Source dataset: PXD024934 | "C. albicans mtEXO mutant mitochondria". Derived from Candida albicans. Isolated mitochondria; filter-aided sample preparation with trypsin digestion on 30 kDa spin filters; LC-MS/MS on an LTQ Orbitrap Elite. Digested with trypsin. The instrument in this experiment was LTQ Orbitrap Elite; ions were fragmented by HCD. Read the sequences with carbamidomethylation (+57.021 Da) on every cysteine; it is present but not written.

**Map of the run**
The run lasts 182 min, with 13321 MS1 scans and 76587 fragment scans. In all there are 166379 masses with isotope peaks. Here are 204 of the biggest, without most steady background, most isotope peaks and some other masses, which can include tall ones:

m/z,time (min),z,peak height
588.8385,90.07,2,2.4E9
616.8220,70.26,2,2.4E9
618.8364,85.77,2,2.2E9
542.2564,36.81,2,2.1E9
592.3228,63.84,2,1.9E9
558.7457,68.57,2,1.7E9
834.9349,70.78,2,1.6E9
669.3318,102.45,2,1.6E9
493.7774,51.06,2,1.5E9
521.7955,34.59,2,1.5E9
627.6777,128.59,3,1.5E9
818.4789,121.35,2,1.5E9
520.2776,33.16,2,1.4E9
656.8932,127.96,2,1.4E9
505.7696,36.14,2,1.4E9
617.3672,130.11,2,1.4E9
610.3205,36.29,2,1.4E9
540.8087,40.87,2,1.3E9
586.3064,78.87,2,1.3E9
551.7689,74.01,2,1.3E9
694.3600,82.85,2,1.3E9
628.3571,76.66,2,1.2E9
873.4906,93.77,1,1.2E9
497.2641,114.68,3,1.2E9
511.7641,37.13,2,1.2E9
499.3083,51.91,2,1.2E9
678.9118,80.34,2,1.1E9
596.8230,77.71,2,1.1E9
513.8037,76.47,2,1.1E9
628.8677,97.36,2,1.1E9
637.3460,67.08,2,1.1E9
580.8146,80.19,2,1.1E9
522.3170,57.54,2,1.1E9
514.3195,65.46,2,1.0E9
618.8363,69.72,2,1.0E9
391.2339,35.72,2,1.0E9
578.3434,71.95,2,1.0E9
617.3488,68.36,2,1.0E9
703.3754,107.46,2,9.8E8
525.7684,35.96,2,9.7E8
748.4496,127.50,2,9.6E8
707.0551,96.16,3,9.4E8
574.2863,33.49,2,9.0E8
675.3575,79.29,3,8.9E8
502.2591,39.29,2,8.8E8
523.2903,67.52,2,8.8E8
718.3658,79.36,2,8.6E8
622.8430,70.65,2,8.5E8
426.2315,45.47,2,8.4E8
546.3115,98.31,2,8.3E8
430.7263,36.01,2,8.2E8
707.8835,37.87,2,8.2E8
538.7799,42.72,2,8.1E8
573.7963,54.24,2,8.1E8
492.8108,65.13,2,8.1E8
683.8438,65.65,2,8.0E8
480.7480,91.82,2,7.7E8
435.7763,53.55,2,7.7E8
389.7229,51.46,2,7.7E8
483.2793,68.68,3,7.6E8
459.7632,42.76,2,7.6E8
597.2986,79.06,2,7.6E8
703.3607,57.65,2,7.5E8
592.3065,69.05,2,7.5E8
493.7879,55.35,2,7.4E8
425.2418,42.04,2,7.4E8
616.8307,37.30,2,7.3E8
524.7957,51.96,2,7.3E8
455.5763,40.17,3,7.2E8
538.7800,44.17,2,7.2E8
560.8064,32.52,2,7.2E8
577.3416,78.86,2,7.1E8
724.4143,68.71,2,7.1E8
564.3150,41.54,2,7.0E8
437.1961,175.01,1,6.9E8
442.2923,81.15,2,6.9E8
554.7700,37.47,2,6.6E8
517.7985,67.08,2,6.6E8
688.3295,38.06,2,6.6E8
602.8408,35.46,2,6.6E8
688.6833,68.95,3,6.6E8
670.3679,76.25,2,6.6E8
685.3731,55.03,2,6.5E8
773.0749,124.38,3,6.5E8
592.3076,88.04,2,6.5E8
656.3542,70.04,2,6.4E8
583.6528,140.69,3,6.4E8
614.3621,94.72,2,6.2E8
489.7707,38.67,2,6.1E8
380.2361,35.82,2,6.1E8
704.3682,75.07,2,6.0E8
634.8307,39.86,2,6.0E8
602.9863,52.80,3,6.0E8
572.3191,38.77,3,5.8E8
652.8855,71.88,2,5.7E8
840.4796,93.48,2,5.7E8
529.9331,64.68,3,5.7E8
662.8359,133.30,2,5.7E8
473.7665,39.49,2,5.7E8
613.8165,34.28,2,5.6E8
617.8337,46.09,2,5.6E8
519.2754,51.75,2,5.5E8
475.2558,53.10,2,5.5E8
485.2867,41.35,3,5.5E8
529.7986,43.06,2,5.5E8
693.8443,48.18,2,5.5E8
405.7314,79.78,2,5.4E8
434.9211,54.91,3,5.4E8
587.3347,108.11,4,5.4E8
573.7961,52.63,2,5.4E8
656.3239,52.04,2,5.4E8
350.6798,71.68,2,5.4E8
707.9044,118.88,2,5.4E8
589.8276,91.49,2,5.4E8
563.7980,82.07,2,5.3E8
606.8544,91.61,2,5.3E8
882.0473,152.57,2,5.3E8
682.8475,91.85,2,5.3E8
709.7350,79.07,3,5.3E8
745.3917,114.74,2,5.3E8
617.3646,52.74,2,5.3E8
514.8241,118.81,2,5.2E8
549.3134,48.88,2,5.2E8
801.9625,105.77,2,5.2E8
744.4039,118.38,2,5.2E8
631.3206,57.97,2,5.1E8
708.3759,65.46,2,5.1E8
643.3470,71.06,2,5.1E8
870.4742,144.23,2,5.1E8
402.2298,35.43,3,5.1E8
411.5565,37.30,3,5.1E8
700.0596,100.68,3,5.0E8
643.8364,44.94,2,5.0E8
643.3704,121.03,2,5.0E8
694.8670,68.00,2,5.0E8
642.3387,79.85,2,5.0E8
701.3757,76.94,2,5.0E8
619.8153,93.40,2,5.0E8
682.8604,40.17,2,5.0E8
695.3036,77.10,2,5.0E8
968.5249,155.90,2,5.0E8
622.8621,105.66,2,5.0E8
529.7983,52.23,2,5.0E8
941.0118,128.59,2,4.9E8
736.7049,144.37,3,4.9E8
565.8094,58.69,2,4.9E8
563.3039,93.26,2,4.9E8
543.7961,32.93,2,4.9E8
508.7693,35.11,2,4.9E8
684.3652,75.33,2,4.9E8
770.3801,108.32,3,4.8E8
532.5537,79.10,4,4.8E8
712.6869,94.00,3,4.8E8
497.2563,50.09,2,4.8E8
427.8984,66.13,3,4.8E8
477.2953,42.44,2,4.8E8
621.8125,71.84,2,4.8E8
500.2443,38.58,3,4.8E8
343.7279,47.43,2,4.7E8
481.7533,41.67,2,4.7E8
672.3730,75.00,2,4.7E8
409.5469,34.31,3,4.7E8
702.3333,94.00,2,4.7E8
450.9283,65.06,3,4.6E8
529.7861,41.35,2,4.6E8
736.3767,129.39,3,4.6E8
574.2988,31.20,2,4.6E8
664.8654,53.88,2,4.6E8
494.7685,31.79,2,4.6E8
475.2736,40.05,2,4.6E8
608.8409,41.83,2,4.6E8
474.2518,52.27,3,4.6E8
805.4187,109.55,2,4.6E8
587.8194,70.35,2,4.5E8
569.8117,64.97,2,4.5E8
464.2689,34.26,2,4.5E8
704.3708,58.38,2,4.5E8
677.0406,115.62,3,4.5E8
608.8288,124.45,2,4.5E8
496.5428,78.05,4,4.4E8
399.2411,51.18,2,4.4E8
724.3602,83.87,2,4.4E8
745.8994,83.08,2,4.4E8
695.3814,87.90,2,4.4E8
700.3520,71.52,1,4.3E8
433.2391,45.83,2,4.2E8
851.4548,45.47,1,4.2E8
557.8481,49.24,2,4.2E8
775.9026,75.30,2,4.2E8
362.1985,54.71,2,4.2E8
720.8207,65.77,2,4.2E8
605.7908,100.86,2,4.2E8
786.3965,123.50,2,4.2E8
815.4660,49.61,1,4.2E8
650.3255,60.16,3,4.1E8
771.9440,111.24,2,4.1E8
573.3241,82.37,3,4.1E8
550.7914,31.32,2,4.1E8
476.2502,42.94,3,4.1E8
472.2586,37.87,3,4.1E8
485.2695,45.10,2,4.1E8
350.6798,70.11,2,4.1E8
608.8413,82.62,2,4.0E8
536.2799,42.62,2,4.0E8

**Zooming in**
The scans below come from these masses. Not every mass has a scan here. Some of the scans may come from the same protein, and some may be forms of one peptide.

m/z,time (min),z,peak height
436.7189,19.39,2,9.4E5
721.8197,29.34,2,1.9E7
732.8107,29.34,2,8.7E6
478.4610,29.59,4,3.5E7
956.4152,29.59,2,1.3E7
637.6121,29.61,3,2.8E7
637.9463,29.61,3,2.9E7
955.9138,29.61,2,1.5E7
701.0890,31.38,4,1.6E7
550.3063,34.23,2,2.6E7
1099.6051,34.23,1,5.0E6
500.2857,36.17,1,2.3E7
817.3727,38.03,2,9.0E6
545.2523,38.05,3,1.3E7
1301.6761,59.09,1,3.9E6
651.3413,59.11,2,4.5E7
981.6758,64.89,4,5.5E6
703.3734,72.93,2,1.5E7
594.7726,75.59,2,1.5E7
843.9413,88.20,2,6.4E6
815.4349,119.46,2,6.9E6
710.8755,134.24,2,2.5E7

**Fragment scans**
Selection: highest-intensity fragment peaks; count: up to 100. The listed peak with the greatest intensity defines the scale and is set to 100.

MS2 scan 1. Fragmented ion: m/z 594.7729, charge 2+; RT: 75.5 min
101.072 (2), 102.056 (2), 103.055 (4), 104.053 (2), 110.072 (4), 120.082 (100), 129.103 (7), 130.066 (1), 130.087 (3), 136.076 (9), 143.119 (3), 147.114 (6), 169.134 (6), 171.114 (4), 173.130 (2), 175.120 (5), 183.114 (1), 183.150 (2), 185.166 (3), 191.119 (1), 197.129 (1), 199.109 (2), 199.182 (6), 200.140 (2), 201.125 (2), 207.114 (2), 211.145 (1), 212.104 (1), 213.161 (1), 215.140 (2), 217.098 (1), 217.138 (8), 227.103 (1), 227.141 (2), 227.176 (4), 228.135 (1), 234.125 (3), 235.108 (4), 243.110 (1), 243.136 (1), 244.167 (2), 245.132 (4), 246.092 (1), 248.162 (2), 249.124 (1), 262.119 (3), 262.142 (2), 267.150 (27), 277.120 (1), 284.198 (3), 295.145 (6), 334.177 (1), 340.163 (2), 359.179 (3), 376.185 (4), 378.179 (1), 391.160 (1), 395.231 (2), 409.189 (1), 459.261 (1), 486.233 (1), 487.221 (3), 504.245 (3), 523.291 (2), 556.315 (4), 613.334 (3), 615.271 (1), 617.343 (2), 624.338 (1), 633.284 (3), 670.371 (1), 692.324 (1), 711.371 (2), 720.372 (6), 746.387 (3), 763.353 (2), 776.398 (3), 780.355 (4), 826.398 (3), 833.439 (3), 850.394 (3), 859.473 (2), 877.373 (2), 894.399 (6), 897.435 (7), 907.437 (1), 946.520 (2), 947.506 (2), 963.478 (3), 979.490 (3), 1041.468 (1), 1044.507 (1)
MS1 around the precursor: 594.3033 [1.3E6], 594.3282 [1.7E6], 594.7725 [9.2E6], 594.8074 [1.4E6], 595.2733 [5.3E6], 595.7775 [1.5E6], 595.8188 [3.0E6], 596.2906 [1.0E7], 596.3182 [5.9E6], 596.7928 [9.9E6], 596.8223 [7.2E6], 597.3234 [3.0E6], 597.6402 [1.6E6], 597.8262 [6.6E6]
Ranked matches: {"FFNFEQNDK": 0.99}
Explained peaks: 120.082 -> Imm-F, 267.150 -> a2, 129.103 -> y1-H2O, 295.145 -> b2, 147.114 -> y1, 894.399 -> y7, 780.355 -> y6, 376.185 -> y3, 234.125 -> int. FN-CO, 633.284 -> y5, 487.221 -> y4-NH3, 262.119 -> int. FN, 130.087 -> y1-NH3, 504.245 -> y4, 877.373 -> y7-NH3, 102.056 -> Imm-E, 101.072 -> Imm-Q, 262.142 -> y2, 615.271 -> y5-H2O, 409.189 -> b3, 1041.468 -> y8, 391.160 -> int. NFE, 277.120 -> int. FE, 243.110 -> int. QN, 486.233 -> y4-H2O, 249.124 -> int. FE-CO

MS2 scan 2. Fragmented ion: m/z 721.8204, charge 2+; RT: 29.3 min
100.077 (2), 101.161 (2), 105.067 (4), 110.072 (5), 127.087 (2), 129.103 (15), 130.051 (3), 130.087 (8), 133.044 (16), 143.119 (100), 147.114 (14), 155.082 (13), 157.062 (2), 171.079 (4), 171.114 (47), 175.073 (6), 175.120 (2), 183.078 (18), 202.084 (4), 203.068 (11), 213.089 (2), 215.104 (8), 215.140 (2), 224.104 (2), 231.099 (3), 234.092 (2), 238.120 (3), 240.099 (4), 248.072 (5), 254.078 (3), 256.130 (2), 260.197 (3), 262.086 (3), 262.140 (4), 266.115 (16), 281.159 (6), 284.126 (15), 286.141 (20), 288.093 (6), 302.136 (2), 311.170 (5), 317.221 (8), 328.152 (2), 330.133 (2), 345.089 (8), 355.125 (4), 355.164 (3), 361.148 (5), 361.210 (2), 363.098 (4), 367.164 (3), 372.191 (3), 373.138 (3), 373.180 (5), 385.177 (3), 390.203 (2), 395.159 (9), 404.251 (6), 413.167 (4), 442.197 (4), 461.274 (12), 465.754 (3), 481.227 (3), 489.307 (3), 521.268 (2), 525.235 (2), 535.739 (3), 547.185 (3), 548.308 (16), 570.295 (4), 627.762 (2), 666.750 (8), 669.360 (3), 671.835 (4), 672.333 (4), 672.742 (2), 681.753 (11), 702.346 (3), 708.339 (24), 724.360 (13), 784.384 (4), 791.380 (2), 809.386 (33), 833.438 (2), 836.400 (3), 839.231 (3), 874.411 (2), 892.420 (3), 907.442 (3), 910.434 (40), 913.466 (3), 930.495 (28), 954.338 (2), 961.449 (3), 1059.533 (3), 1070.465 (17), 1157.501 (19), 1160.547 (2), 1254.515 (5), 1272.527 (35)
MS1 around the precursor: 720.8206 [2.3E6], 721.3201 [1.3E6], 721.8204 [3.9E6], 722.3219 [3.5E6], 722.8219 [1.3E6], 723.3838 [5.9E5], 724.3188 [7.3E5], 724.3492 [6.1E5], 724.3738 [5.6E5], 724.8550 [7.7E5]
Ranked matches: {"AVDSCTTCSGSGLK": 0.99}
Explained peaks: 143.119 -> a2, 171.114 -> b2, 910.434 -> y9, 1272.527 -> y12, 809.386 -> y8, 708.339 -> y7, 286.141 -> b3, 1157.501 -> y11, 1070.465 -> y10, 133.044 -> Imm-C(cam), 548.308 -> y6, 284.126 -> int. VDS-H2O, 129.103 -> y1-H2O, 147.114 -> y1, 461.274 -> y5, 203.068 -> int. DS, 345.089 -> int. DSC-H2O, 130.087 -> y1-NH3, 215.104 -> int. VD, 317.221 -> y3, 404.251 -> y4, 175.073 -> int. DS-CO, 1254.515 -> y12-H2O, 248.072 -> int. SC, 363.098 -> int. DSC, 202.084 -> int. GSG, 260.197 -> y2, 355.164 -> b4-H2O, 535.739 -> y10^2, 892.420 -> y9-H2O, 262.086 -> int. CT, 791.380 -> y8-H2O, 627.762 -> y12-H2O^2, 234.092 -> int. CT-CO, 302.136 -> int. VDS

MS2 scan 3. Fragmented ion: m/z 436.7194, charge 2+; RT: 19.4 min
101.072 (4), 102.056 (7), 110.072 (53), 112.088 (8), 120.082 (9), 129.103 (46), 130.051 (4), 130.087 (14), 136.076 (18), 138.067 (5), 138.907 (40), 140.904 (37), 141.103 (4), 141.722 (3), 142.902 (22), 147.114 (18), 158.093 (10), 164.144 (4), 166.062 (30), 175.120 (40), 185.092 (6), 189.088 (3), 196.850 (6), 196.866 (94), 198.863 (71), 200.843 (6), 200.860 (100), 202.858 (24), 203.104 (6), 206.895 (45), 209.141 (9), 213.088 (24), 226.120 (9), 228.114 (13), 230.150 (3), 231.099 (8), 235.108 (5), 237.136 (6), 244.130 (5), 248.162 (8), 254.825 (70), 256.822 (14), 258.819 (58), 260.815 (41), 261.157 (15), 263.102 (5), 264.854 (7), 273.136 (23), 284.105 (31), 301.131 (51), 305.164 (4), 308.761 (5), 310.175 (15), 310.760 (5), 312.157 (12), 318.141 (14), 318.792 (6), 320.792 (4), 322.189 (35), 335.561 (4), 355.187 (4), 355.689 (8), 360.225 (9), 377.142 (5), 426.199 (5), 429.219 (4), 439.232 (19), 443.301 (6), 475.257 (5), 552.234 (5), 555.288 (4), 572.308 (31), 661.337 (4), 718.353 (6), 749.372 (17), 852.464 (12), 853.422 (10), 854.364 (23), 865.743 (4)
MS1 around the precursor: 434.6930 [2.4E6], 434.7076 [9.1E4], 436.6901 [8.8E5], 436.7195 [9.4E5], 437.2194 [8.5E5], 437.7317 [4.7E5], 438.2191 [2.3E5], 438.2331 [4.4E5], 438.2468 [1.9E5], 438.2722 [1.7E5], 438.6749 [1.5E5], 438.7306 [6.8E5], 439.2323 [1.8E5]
Ranked matches: {"YHPDVNK": 0.99}
Explained peaks: 110.072 -> Imm-H, 301.131 -> b2, 129.103 -> y1-H2O, 572.308 -> y5, 273.136 -> a2, 136.076 -> Imm-Y, 147.114 -> y1, 261.157 -> y2, 130.087 -> y1-NH3, 360.225 -> y3, 475.257 -> y4, 244.130 -> y2-NH3, 355.187 -> y6^2

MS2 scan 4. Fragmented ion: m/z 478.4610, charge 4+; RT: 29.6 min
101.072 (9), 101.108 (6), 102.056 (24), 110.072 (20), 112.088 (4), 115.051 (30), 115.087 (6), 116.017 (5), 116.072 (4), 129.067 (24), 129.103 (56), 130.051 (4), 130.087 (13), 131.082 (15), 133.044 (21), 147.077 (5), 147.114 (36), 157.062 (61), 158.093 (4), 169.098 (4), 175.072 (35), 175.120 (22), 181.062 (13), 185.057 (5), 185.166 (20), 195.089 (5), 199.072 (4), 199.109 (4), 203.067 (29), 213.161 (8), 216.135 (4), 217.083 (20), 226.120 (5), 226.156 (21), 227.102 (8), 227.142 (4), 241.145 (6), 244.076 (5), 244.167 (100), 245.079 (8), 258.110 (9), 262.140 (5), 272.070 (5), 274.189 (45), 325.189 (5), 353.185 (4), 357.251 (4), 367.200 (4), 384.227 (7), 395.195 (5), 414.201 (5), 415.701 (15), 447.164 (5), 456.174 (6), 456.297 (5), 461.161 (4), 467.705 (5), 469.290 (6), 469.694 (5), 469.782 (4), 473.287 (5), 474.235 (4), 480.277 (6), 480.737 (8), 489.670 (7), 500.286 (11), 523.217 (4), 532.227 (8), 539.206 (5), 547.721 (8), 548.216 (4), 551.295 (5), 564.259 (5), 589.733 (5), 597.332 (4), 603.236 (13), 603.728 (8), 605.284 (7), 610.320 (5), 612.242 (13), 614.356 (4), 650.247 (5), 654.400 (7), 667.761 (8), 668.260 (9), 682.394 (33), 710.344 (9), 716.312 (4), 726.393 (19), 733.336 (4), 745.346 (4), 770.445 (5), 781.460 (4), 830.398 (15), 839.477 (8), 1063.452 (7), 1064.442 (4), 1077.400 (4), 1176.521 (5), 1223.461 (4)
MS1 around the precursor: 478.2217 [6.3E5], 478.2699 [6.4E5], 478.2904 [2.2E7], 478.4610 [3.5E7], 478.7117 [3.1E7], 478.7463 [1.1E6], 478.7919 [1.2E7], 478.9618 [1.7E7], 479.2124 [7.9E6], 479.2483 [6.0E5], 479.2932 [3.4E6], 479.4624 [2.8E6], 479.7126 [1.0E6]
Ranked matches: {"SDECGTCHGHGVQEIPK": 0.99}
Explained peaks: 244.167 -> y2, 129.103 -> y1-H2O, 147.114 -> y1, 175.072 -> a2, 203.067 -> b2, 102.056 -> Imm-E, 226.156 -> y2-H2O, 133.044 -> Imm-C(cam), 110.072 -> Imm-H, 130.087 -> y1-NH3, 710.344 -> y13^2, 101.072 -> Imm-Q, 101.108 -> Imm-K, 414.201 -> int. GVQE, 551.295 -> y10^2, 770.445 -> y7, 185.057 -> b2-H2O, 614.356 -> y5, 357.251 -> y3, 597.332 -> y5-NH3, 227.142 -> y2-NH3

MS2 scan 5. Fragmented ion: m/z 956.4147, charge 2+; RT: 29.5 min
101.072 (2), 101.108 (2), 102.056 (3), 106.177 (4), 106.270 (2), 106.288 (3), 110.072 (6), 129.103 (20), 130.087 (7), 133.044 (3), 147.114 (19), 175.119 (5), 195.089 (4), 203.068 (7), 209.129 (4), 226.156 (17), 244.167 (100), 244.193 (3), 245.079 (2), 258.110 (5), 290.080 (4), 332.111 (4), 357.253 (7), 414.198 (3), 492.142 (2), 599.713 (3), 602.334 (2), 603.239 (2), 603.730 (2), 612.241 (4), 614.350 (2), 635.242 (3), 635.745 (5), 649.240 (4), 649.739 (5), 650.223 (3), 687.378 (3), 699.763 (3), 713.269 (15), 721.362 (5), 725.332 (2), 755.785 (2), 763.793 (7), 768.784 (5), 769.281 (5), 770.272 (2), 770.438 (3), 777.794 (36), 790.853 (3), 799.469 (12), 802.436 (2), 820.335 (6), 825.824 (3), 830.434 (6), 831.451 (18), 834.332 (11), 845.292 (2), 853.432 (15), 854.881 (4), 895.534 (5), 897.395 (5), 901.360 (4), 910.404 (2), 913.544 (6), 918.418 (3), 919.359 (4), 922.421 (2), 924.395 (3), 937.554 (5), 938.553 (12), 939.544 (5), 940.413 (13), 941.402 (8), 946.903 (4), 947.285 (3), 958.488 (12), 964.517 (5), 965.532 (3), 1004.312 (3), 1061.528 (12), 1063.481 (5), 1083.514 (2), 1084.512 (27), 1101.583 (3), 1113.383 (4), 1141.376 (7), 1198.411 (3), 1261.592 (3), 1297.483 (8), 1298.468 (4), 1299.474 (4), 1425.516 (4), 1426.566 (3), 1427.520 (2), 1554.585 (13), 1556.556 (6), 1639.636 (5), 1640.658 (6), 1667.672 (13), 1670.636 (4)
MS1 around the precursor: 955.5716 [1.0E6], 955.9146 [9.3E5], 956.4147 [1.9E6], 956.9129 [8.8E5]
Ranked matches: {"SDECGTCHGHGVQEIPK with an M+1 precursor": 0.99}
Explained peaks: 244.167 -> y2, 777.794 -> b14^2, 129.103 -> y1-H2O, 147.114 -> y1, 226.156 -> y2-H2O, 713.269 -> b13^2, 1667.672 -> b15, 1554.585 -> b14, 834.332 -> b15^2, 1297.483 -> b12, 203.068 -> b2, 130.087 -> y1-NH3, 1141.376 -> b10, 357.253 -> y3, 110.072 -> Imm-H, 769.281 -> b14-NH3^2, 258.110 -> int. QE, 964.517 -> y9, 649.739 -> b12^2 isotope, 768.784 -> b14-H2O^2, 946.903 -> precursor-H2O^2, 1425.516 -> b13, 195.089 -> int. HG, 1113.383 -> a10, 854.881 -> y15^2, 649.240 -> b12^2, 332.111 -> b3, 290.080 -> int. EC, 1004.312 -> b9, 1101.583 -> y10, 1198.411 -> b11, 599.713 -> b11^2, 414.198 -> int. GVQE, 947.285 -> b8, 1261.592 -> y11, 102.056 -> Imm-E, 770.438 -> y7, 133.044 -> Imm-C(cam), 825.824 -> b15-NH3^2, 245.079 -> int. DE, 101.108 -> Imm-K, 101.072 -> Imm-Q, 492.142 -> b4, 614.350 -> y5

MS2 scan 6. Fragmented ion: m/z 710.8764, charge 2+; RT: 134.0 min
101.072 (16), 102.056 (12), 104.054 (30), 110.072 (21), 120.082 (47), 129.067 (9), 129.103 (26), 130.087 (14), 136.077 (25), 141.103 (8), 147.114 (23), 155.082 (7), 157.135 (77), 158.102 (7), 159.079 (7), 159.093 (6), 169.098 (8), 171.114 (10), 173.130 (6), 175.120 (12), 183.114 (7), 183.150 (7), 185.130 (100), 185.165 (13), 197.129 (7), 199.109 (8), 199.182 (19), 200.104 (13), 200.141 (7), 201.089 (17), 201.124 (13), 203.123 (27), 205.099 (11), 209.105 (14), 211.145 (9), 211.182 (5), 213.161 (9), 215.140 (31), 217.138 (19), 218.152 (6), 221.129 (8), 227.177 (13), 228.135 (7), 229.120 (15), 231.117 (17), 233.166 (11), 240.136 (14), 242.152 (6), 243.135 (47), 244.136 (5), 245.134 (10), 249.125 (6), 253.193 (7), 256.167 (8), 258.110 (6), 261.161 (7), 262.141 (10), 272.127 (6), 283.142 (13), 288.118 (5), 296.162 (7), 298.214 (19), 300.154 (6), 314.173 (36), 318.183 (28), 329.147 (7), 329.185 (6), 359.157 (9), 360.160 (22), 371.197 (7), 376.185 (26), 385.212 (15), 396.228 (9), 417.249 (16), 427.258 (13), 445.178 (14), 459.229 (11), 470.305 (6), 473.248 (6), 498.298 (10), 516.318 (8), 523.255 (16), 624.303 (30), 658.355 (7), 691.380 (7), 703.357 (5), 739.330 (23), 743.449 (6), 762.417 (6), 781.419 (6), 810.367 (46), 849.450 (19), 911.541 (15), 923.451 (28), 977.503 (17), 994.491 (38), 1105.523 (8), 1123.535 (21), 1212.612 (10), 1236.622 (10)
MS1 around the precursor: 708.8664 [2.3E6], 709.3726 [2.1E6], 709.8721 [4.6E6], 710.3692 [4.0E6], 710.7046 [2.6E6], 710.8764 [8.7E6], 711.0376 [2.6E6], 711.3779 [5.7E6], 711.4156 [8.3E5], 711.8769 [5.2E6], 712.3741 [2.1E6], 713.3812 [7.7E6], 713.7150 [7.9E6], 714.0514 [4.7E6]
Ranked matches: {"ALLEALADTFNDK": 0.99}
Explained peaks: 185.130 -> b2, 157.135 -> a2, 120.082 -> Imm-F, 810.367 -> y7, 994.491 -> y9, 314.173 -> int. LEA, 624.303 -> y5, 923.451 -> y8, 376.185 -> y3, 129.103 -> y1-H2O, 147.114 -> y1, 739.330 -> y6, 1123.535 -> y10, 298.214 -> b3, 523.255 -> y4, 385.212 -> int. EALA, 130.087 -> y1-NH3, 427.258 -> b4, 102.056 -> Imm-E, 498.298 -> b5, 1236.622 -> y11, 262.141 -> y2, 359.157 -> y3-NH3, 256.167 -> int. ALA, 1105.523 -> y10-H2O, 296.162 -> int. LEA-H2O, 371.197 -> int. ALAD, 288.118 -> int. ADT

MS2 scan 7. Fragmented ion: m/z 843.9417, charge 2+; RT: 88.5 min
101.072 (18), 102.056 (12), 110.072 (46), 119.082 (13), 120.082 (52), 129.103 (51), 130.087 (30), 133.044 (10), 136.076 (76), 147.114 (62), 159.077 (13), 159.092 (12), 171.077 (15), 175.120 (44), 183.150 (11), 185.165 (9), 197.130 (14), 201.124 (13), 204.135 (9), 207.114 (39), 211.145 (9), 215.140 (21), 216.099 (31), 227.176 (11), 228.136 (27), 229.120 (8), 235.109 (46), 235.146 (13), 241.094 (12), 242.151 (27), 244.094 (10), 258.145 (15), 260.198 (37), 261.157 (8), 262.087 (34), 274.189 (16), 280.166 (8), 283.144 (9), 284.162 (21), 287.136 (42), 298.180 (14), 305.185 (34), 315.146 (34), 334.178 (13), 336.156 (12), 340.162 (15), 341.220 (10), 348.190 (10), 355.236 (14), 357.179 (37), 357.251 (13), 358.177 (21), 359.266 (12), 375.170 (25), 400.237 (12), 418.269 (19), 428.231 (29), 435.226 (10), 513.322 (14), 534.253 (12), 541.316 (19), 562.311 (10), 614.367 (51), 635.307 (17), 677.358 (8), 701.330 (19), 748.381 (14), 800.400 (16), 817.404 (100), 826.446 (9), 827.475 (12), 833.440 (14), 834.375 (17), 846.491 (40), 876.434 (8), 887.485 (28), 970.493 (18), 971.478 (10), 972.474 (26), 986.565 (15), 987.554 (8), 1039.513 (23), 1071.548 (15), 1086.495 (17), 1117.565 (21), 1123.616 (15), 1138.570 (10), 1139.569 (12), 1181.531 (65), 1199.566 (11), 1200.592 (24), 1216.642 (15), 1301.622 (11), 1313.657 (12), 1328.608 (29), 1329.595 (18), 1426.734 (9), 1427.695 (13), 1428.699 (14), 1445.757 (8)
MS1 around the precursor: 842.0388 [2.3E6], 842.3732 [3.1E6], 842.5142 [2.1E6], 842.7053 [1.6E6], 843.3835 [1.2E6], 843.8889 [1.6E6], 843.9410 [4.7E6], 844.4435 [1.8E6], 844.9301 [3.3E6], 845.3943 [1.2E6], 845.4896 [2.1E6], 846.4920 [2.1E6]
Ranked matches: {"SFVTEHVGDNIEVLK": 0.99}
Explained peaks: 147.114 -> y1, 120.082 -> Imm-F, 129.103 -> y1-H2O, 235.109 -> b2, 110.072 -> Imm-H, 207.114 -> a2, 260.198 -> y2, 357.179 -> int. NIE, 130.087 -> y1-NH3, 1328.608 -> b12, 887.485 -> y8, 701.330 -> b6, 1086.495 -> b10, 800.400 -> b7, 986.565 -> y9, 1123.616 -> y10, 1428.699 -> b13 isotope, 1427.695 -> b13, 334.178 -> b3, 359.266 -> y3, 102.056 -> Imm-E, 1199.566 -> b11, 562.311 -> y10^2, 435.226 -> b4, 677.358 -> y12^2

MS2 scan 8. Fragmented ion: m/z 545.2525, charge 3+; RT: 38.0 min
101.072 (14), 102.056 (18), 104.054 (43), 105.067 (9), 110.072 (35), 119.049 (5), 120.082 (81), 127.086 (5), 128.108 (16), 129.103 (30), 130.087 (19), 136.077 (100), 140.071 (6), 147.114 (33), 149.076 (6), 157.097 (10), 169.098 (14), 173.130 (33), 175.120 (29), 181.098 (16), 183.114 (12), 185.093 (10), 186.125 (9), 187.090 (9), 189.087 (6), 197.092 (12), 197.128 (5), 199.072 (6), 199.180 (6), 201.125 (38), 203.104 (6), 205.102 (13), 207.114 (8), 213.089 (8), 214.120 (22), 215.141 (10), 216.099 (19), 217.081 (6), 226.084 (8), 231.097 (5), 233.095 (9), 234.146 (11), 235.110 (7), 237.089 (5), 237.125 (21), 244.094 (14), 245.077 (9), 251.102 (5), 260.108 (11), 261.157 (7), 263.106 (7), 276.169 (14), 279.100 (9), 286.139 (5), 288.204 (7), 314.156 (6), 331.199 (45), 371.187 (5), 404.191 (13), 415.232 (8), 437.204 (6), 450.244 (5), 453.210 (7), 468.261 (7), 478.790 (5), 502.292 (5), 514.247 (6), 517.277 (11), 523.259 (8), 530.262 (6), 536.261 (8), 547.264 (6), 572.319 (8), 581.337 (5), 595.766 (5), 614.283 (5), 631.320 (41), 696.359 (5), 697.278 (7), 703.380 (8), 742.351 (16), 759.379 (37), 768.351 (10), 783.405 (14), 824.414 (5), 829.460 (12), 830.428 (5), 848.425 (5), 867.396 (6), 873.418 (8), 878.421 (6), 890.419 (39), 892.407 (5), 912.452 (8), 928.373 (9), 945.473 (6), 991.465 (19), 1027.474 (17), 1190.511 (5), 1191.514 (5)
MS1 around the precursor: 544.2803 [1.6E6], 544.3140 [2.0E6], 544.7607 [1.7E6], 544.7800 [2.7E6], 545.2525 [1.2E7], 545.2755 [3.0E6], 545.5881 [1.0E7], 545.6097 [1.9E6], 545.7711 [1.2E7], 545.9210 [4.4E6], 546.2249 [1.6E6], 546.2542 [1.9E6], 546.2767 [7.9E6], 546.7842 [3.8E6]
Ranked matches: {"VNETYDESDLHPSK": 0.99}
Explained peaks: 136.077 -> Imm-Y, 331.199 -> y3, 110.072 -> Imm-H, 147.114 -> y1, 129.103 -> y1-H2O, 214.120 -> b2, 130.087 -> y1-NH3, 102.056 -> Imm-E, 1027.474 -> y9, 783.405 -> y7, 197.092 -> b2-NH3, 234.146 -> y2, 157.097 -> y3-H2O^2, 186.125 -> a2, 912.452 -> y8, 468.261 -> y4, 453.210 -> int. SDLH, 514.247 -> y9^2, 450.244 -> y4-H2O, 696.359 -> y6, 595.766 -> y10^2, 1191.514 -> y10 isotope, 581.337 -> y5, 1190.511 -> y10
Apparently also in the isolation window: VTMQNLNDR (2+), giving 175.120 -> y1, 201.125 -> b2, 404.191 -> y3, 517.277 -> y4, 631.320 -> y5, 759.379 -> y6, 890.419 -> y7, 991.465 -> y8

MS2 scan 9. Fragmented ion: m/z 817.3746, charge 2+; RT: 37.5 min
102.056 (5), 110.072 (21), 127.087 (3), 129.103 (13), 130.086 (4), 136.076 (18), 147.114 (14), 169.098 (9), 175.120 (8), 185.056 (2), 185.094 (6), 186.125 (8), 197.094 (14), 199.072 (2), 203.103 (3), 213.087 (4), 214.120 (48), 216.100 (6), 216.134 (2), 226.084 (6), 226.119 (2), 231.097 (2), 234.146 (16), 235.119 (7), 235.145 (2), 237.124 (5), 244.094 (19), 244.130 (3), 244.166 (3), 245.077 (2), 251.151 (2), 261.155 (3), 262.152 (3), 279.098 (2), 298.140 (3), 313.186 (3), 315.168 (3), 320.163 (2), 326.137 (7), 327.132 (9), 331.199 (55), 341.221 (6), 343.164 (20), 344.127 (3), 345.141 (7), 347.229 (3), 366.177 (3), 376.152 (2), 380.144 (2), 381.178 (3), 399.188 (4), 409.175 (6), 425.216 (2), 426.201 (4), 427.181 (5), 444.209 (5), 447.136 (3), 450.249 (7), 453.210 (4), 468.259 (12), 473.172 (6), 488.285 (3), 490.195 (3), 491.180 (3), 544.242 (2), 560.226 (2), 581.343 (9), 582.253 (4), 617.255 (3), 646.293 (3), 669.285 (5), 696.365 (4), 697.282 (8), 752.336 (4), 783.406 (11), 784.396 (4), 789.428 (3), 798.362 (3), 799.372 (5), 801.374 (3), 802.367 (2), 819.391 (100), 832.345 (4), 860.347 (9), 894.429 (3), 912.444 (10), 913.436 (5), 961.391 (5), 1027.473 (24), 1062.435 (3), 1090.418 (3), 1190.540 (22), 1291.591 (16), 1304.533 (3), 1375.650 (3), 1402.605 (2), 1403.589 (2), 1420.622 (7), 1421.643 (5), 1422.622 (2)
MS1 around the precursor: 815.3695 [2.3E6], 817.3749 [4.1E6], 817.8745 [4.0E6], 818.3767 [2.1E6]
Same neutral mass as scan 8, at another charge. Shared peaks include that scan's y2, y3, y4, y5, y6, y7, y8 and y9.
Ranked matches: {"VNETYDESDLHPSK": 0.99}
Explained peaks: 331.199 -> y3, 214.120 -> b2, 1027.473 -> y9, 1190.540 -> y10, 110.072 -> Imm-H, 343.164 -> b3, 244.094 -> int. NE, 136.076 -> Imm-Y, 234.146 -> y2, 1291.591 -> y11, 197.094 -> b2-NH3, 147.114 -> y1, 129.103 -> y1-H2O, 468.259 -> y4, 783.406 -> y7, 912.444 -> y8, 327.132 -> int. NET-H2O, 581.343 -> y5, 186.125 -> a2, 326.137 -> b3-NH3, 1420.622 -> y12, 345.141 -> int. NET, 450.249 -> y4-H2O, 235.119 -> int. HP, 216.100 -> int. NE-CO, 226.084 -> int. NE-H2O, 185.094 -> int. PS, 427.181 -> b4-NH3, 444.209 -> b4, 102.056 -> Imm-E, 426.201 -> b4-H2O, 453.210 -> int. SDLH, 213.087 -> int. ET-H2O, 130.086 -> y1-NH3, 696.365 -> y6, 366.177 -> int. DLH, 894.429 -> y8-H2O, 203.103 -> int. ET-CO, 447.136 -> int. DESD, 313.186 -> y3-H2O, 315.168 -> a3, 646.293 -> y11^2, 245.077 -> int. DE, 231.097 -> int. ET, 1402.605 -> y12-H2O, 1403.589 -> y12-NH3, 251.151 -> int. LH, 216.134 -> y2-H2O, 279.098 -> int. YD

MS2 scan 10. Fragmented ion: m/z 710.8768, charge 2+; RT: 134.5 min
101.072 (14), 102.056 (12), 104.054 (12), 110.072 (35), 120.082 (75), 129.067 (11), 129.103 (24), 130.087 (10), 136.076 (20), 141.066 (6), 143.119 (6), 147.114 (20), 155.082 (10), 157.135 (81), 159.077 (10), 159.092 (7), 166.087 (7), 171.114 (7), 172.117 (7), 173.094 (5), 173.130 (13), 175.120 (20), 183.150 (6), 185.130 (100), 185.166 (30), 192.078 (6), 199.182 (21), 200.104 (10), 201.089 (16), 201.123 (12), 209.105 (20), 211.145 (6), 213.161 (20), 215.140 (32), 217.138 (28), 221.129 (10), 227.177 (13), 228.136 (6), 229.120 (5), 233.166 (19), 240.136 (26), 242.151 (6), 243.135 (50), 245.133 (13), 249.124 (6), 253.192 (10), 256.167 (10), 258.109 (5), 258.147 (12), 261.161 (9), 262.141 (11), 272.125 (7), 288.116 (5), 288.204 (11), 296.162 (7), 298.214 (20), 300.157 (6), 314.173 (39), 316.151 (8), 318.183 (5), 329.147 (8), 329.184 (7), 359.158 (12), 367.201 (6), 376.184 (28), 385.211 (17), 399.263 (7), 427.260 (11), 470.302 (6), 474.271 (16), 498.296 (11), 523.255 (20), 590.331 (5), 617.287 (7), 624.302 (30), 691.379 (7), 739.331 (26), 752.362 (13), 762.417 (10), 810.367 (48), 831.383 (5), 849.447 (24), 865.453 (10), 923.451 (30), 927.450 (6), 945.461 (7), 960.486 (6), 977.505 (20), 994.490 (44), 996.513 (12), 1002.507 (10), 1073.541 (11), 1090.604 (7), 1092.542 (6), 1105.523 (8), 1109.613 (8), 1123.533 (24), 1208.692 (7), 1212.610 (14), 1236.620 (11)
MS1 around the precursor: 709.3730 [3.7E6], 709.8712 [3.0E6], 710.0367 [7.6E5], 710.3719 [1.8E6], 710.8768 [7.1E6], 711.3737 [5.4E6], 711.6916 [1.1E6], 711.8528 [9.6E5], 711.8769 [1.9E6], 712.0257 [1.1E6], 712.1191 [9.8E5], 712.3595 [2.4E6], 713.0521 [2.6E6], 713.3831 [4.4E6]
The same precursor as scan 6. Recurring here: scan 6's y4, y5, y6, y7, y8, y9, y10 and y11.
Ranked matches: {"ALLEALADTFNDK": 0.99}
Explained peaks: 185.130 -> b2, 157.135 -> a2, 120.082 -> Imm-F, 810.367 -> y7, 994.490 -> y9, 314.173 -> int. LEA, 923.451 -> y8, 624.302 -> y5, 376.184 -> y3, 739.331 -> y6, 1123.533 -> y10, 129.103 -> y1-H2O, 147.114 -> y1, 298.214 -> b3, 523.255 -> y4, 385.211 -> int. EALA, 359.158 -> y3-NH3, 102.056 -> Imm-E, 427.260 -> b4, 498.296 -> b5, 1236.620 -> y11, 262.141 -> y2, 130.087 -> y1-NH3, 256.167 -> int. ALA, 1105.523 -> y10-H2O, 399.263 -> a4, 296.162 -> int. LEA-H2O, 300.157 -> int. LAD, 470.302 -> a5

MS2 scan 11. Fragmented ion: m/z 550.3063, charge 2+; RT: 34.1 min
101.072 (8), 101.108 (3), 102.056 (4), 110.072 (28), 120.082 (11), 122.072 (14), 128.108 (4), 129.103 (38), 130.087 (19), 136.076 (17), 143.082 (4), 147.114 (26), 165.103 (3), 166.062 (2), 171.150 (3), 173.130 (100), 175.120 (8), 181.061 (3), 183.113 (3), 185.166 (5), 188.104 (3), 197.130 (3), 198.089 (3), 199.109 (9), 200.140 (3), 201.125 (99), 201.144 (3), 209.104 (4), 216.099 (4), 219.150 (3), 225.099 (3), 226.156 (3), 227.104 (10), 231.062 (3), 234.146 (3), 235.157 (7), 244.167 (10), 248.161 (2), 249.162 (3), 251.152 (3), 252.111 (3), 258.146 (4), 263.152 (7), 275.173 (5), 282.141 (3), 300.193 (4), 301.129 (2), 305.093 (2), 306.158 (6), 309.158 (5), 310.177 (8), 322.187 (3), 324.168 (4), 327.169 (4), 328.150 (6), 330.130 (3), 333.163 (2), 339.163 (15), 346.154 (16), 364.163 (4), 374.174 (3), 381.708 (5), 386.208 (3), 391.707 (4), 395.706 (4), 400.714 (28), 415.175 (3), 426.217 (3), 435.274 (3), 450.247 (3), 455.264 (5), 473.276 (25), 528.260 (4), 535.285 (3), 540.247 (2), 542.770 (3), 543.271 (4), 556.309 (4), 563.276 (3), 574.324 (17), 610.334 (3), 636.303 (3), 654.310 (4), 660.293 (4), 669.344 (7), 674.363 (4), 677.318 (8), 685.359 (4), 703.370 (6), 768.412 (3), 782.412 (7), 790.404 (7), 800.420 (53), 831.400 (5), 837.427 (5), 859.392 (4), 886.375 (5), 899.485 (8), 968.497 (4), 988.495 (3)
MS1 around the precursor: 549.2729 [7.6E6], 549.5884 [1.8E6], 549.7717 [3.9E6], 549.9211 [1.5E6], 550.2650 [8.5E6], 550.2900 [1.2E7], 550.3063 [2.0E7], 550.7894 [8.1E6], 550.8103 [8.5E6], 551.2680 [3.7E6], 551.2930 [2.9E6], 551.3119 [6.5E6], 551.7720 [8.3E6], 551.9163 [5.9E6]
Ranked matches: {"TVVPETPTQK": 0.99}
Explained peaks: 173.130 -> a2, 201.125 -> b2, 800.420 -> y7, 129.103 -> y1-H2O, 400.714 -> y7^2, 147.114 -> y1, 473.276 -> y4, 130.087 -> y1-NH3, 574.324 -> y5, 227.104 -> int. PE, 199.109 -> int. TP, 101.072 -> Imm-Q, 899.485 -> y8, 782.412 -> y7-H2O, 703.370 -> y6, 328.150 -> int. PET, 455.264 -> y4-H2O, 309.158 -> int. PTQ-H2O, 275.173 -> y2, 556.309 -> y5-H2O, 102.056 -> Imm-E, 685.359 -> y6-H2O, 327.169 -> int. PTQ, 654.310 -> int. PETPTQ, 300.193 -> b3, 258.146 -> y2-NH3, 391.707 -> y7-H2O^2, 450.247 -> y8^2, 197.130 -> int. VP, 101.108 -> Imm-K, 183.113 -> b2-H2O

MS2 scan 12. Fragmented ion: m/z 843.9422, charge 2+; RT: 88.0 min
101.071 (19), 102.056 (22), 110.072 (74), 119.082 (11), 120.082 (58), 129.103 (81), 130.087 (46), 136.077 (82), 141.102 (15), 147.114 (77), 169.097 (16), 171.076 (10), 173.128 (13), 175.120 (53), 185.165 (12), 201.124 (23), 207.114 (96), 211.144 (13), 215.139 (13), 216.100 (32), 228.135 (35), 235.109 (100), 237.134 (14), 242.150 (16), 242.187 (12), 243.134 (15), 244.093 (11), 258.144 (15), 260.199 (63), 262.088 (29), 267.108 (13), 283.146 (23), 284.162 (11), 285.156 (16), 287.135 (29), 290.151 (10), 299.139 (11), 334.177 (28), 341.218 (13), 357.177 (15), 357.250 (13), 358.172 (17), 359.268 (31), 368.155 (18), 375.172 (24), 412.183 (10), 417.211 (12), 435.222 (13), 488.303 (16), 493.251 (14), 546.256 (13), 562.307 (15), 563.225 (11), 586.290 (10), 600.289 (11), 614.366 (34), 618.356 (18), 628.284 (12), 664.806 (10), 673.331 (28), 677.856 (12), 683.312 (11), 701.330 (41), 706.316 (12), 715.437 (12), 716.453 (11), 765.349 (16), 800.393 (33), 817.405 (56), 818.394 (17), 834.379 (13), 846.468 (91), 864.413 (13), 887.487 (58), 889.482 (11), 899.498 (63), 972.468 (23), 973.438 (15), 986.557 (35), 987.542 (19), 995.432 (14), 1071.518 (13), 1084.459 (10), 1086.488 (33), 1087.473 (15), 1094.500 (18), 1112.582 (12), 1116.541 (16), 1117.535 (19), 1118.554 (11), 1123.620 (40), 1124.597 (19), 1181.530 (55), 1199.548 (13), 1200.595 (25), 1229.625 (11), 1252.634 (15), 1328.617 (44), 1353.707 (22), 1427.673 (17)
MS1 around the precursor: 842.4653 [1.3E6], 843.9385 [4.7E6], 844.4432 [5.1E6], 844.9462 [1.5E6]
The same precursor as scan 7. The peaks in common include that scan's b13, y1, y2, y3, y8, y9, y10 and y10^2.
Ranked matches: {"SFVTEHVGDNIEVLK": 0.99}
Explained peaks: 235.109 -> b2, 207.114 -> a2, 129.103 -> y1-H2O, 147.114 -> y1, 110.072 -> Imm-H, 260.199 -> y2, 120.082 -> Imm-F, 887.487 -> y8, 130.087 -> y1-NH3, 1328.617 -> b12, 701.330 -> b6, 1123.620 -> y10, 228.135 -> int. NI, 986.557 -> y9, 1086.488 -> b10, 800.393 -> b7, 359.268 -> y3, 334.177 -> b3, 673.331 -> a6, 201.124 -> int. VT, 1353.707 -> y12, 102.056 -> Imm-E, 368.155 -> int. TEH, 1427.673 -> b13, 488.303 -> y4, 243.134 -> int. IE, 1252.634 -> y11, 357.177 -> int. NIE, 562.307 -> y10^2, 237.134 -> int. HV, 1199.548 -> b11, 267.108 -> int. EH, 546.256 -> b5-H2O, 173.128 -> int. VT-CO, 435.222 -> b4, 215.139 -> int. IE-CO, 417.211 -> b4-H2O, 715.437 -> y6, 242.187 -> y2-H2O, 683.312 -> b6-H2O, 600.289 -> b11^2, 664.806 -> b12^2

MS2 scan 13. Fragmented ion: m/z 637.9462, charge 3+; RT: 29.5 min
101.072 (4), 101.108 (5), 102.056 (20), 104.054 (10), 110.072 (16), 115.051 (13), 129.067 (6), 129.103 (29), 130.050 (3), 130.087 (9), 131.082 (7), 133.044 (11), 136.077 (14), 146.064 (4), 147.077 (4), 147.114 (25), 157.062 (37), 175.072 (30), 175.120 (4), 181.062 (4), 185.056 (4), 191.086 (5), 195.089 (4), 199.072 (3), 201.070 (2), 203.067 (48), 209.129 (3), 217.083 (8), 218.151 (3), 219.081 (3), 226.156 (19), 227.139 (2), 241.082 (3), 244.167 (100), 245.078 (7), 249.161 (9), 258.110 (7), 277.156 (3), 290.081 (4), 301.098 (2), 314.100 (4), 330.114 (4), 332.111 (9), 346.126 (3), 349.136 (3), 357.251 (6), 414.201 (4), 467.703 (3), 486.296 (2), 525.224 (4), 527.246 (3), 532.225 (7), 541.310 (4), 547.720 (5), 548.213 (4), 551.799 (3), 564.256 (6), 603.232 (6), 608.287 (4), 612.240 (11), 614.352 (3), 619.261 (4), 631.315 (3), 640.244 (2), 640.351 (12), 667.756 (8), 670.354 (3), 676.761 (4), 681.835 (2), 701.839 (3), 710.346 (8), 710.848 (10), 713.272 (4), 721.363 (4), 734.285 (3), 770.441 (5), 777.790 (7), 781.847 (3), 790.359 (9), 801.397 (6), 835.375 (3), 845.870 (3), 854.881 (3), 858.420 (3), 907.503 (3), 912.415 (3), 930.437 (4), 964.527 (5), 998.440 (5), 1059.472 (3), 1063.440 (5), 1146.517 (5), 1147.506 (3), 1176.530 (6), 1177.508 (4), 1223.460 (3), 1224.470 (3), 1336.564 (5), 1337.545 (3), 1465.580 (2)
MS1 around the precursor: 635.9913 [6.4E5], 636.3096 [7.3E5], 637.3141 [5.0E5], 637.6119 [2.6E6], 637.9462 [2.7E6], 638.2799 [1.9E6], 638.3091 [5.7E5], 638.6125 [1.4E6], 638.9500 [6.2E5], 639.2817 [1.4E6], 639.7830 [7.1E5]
Ranked matches: {"SDECGTCHGHGVQEIPK with an M+1 precursor": 0.99}
Explained peaks: 244.167 -> y2, 203.067 -> b2, 175.072 -> a2, 129.103 -> y1-H2O, 147.114 -> y1, 102.056 -> Imm-E, 226.156 -> y2-H2O, 110.072 -> Imm-H, 133.044 -> Imm-C(cam), 710.848 -> y13^2 isotope, 130.087 -> y1-NH3, 790.359 -> y14^2, 332.111 -> b3, 217.083 -> int. DE-CO, 710.346 -> y13^2, 777.790 -> b14^2, 258.110 -> int. QE, 245.078 -> int. DE, 357.251 -> y3, 101.108 -> Imm-K, 964.527 -> y9, 770.441 -> y7, 101.072 -> Imm-Q, 195.089 -> int. HG, 713.272 -> b13^2, 414.201 -> int. GVQE, 314.100 -> b3-H2O, 185.056 -> b2-H2O, 290.081 -> int. EC, 854.881 -> y15^2, 527.246 -> y14^3, 781.847 -> y14-NH3^2, 845.870 -> y15-H2O^2, 701.839 -> y13-NH3^2, 907.503 -> y8, 631.315 -> y11^2, 614.352 -> y5, 227.139 -> y2-NH3, 681.835 -> y12^2, 486.296 -> y4

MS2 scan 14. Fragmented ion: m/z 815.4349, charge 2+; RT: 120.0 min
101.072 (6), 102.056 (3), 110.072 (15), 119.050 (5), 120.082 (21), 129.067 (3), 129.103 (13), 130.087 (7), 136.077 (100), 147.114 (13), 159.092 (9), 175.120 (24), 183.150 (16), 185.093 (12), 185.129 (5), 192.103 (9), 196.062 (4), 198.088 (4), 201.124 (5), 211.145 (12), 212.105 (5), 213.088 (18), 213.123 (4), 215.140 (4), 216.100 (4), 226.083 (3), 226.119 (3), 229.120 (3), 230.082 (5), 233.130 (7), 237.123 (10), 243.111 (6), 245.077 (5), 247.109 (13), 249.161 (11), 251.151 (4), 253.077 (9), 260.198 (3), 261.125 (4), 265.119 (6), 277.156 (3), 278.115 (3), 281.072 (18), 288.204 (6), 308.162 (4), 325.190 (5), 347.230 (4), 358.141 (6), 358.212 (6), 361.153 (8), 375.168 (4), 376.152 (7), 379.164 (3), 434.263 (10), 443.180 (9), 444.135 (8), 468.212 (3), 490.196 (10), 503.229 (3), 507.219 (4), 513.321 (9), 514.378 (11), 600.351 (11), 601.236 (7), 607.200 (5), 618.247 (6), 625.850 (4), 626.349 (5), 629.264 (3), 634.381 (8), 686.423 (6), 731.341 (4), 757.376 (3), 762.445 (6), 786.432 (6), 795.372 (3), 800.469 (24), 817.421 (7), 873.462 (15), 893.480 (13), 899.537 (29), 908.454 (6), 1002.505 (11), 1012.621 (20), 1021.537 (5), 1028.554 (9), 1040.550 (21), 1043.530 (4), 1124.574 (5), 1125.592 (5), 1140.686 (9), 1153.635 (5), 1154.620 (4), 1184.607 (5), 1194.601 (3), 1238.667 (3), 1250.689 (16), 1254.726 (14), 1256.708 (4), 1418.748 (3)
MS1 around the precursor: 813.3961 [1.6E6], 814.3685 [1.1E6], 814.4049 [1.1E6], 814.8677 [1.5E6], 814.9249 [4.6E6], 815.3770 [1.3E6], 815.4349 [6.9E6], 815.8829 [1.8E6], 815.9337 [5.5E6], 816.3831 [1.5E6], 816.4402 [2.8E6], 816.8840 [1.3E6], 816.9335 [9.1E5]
Ranked matches: {"DPYNQLVNGDLIIR": 0.99}
Explained peaks: 136.077 -> Imm-Y, 899.537 -> y8, 800.469 -> y7, 175.120 -> y1, 1012.621 -> y9, 213.088 -> b2, 1254.726 -> y11, 185.093 -> a2, 514.378 -> y4, 490.196 -> b4, 1140.686 -> y10, 376.152 -> b3, 358.141 -> b3-H2O, 101.072 -> Imm-Q, 288.204 -> y2, 686.423 -> y6, 375.168 -> int. PYN, 731.341 -> b6, 503.229 -> int. PYNQ
Apparently also in the isolation window: YTNPLFMQSISSLK (2+), giving 147.114 -> y1, 260.198 -> y2, 265.119 -> b2, 347.230 -> y3, 379.164 -> b3, 434.263 -> y4, 634.381 -> y6, 762.445 -> y7, 893.480 -> y8, 1040.550 -> y9, 1153.635 -> y10, 1250.689 -> y11

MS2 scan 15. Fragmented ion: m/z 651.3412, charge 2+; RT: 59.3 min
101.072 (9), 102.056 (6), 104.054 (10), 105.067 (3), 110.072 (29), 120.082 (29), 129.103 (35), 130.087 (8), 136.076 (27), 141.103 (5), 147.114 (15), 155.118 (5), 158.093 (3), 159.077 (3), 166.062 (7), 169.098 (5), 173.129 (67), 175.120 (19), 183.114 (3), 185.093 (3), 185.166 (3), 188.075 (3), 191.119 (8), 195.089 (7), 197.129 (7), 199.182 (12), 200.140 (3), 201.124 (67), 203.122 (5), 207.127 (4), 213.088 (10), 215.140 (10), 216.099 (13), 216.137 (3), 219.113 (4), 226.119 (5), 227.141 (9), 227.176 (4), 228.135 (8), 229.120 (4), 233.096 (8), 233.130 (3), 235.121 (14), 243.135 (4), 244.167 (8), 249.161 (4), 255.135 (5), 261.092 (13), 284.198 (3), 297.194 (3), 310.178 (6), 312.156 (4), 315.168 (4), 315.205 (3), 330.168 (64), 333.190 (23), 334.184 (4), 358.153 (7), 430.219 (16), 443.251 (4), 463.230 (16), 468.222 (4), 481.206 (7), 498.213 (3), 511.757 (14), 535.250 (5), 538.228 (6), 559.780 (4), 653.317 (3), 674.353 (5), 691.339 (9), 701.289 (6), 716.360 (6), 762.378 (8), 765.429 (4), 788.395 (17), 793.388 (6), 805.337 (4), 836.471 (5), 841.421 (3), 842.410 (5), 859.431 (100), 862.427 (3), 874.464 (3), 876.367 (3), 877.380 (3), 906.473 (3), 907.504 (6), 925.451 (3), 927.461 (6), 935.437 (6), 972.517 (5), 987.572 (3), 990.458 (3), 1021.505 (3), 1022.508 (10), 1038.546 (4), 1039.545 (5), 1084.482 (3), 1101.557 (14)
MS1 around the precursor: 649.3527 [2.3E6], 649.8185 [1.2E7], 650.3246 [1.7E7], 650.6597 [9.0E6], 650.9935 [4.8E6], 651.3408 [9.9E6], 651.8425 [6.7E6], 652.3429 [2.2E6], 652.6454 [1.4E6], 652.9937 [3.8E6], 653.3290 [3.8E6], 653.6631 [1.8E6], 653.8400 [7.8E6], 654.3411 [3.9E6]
Ranked matches: {"TVEIPAGVSDGTR": 0.99}
Explained peaks: 859.431 -> y9, 173.129 -> a2, 201.124 -> b2, 330.168 -> b3, 333.190 -> y3, 175.120 -> y1, 430.219 -> y9^2, 1101.557 -> y11, 215.140 -> int. EI-CO, 691.339 -> y7, 228.135 -> int. AGV, 762.378 -> y8, 102.056 -> Imm-E, 169.098 -> int. PA, 972.517 -> y10, 535.250 -> y5, 226.119 -> int. PAG, 141.103 -> int. PA-CO, 842.410 -> y9-NH3, 312.156 -> b3-H2O, 243.135 -> int. EI, 443.251 -> b4, 229.120 -> int. VE, 315.168 -> int. AGVS, 841.421 -> y9-H2O, 183.114 -> b2-H2O, 158.093 -> y1-NH3, 159.077 -> int. GT
Apparently also in the isolation window: LLYGHLDDPHNQEIER (3+), giving 227.176 -> b2, 674.353 -> y5, 788.395 -> y6, 925.451 -> y7, 927.461 -> b8, 1022.508 -> y8

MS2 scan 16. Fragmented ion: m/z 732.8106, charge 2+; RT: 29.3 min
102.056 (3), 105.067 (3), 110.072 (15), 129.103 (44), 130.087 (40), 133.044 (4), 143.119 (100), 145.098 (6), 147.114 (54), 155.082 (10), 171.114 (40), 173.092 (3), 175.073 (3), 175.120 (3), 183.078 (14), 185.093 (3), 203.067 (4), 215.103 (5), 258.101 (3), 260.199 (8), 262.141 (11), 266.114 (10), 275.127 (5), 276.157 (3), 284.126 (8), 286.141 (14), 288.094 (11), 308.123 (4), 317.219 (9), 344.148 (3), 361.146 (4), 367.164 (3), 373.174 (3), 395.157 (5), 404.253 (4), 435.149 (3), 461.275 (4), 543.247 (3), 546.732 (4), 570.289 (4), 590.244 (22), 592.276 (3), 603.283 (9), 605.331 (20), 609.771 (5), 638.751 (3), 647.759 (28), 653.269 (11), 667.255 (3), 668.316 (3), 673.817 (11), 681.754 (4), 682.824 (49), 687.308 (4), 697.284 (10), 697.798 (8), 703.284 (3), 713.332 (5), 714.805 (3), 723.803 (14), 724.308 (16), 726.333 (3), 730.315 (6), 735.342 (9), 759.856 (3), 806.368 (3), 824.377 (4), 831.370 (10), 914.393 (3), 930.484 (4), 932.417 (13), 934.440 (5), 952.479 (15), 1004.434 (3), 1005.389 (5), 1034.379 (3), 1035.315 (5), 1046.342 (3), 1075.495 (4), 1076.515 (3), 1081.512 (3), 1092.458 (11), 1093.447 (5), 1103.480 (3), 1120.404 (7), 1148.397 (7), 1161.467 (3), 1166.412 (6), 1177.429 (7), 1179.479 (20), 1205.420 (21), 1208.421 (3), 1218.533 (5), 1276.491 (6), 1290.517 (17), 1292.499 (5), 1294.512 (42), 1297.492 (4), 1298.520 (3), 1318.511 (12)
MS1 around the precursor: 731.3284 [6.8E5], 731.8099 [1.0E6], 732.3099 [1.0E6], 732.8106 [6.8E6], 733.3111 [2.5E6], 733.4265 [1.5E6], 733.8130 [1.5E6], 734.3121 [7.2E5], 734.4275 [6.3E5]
Ranked matches: no reliable match

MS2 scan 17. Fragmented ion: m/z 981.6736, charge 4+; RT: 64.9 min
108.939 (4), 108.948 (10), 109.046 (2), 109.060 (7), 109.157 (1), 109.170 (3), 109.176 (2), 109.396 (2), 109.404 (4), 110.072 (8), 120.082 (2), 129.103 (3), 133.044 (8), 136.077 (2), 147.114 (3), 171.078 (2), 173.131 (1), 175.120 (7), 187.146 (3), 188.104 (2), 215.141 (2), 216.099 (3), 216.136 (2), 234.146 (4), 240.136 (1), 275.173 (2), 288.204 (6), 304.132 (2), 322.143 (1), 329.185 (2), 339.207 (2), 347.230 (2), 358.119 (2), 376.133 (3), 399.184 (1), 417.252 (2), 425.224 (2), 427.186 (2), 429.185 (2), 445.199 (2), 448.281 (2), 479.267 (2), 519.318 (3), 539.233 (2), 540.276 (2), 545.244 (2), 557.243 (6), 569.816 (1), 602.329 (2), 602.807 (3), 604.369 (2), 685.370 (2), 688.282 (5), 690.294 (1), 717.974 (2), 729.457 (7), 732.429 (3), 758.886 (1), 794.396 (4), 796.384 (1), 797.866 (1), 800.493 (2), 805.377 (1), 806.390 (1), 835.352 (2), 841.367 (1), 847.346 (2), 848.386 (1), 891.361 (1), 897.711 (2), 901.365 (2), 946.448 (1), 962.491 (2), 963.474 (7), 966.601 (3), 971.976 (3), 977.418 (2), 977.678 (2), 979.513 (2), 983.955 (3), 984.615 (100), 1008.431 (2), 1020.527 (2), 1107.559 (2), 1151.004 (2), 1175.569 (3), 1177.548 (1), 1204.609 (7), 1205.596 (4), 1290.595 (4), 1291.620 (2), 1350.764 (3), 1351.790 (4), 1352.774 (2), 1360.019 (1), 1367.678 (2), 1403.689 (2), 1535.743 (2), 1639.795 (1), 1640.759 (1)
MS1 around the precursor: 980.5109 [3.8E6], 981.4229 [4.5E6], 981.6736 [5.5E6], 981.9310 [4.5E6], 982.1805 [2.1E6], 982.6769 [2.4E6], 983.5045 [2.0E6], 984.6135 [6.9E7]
Ranked matches: {"NTCPTCHGAGQ[+0.9840]TTHVMGGFHMSSTCPSCQGAGVTISK with an M+1 precursor": 0.45, "NTCPTCHGAGQTTHVMGGFHMSSTCPSCQGAGVTISK with an M+2 precursor": 0.40}
Deamidation and a 13C precursor both add about 1 Da.
Explained peaks for the leading candidate: 110.072 -> Imm-H, 133.044 -> Imm-C(cam), 1204.609 -> y12, 234.146 -> y2, 602.807 -> y12^2, 129.103 -> y1-H2O, 376.133 -> b3, 732.429 -> y8, 147.114 -> y1, 216.099 -> b2, 448.281 -> y4, 216.136 -> y2-H2O, 188.104 -> a2, 120.082 -> Imm-F, 604.369 -> y6, 1020.527 -> y10, 1008.431 -> b19^2, 358.119 -> b3-H2O, 347.230 -> y3, 1107.559 -> y11

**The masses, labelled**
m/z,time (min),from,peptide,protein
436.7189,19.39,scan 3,YHPDVNK,MDJ1
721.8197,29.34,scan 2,AVDSCTTCSGSGLK,MDJ1
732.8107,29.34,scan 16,unknown,-
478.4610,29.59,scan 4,SDECGTCHGHGVQEIPK,MDJ1
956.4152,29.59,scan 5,SDECGTCHGHGVQEIPK with an M+1 precursor,MDJ1
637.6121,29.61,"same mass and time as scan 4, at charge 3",SDECGTCHGHGVQEIPK,MDJ1
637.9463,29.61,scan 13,SDECGTCHGHGVQEIPK with an M+1 precursor,MDJ1
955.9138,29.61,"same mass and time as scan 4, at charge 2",SDECGTCHGHGVQEIPK,MDJ1
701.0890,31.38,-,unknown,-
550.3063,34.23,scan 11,TVVPETPTQK,MDJ1
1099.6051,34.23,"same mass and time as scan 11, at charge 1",TVVPETPTQK,MDJ1
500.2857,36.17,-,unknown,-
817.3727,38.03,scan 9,VNETYDESDLHPSK,MDJ1
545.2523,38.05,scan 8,VNETYDESDLHPSK,MDJ1
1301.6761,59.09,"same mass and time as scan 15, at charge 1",TVEIPAGVSDGTR,MDJ1
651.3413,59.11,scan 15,TVEIPAGVSDGTR,MDJ1
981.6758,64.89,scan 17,NTCPTCHGAGQ[+0.9840]TTHVMGGFHMSSTCPSCQGAGVTISK with an M+1 precursor (uncertain),MDJ1
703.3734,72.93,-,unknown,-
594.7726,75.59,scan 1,FFNFEQNDK,MDJ1
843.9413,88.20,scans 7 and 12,SFVTEHVGDNIEVLK,MDJ1
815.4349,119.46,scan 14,DPYNQLVNGDLIIR,MDJ1
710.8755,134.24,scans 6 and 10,ALLEALADTFNDK,MDJ1

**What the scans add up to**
- Scans 1, 2, 3, 4, 5, 6, 7, 8, 9, 10, 11, 12, 13, 14, 15 and 17: 11 peptides of DnaJ homolog 1, mitochondrial (MDJ1, A0A1D8PNQ8). These scans cover residues 74-80, 175-189, 208-221, 227-280, 283-295, 310-323, 407-429, 450-463 and 474-482 of its 488 residues.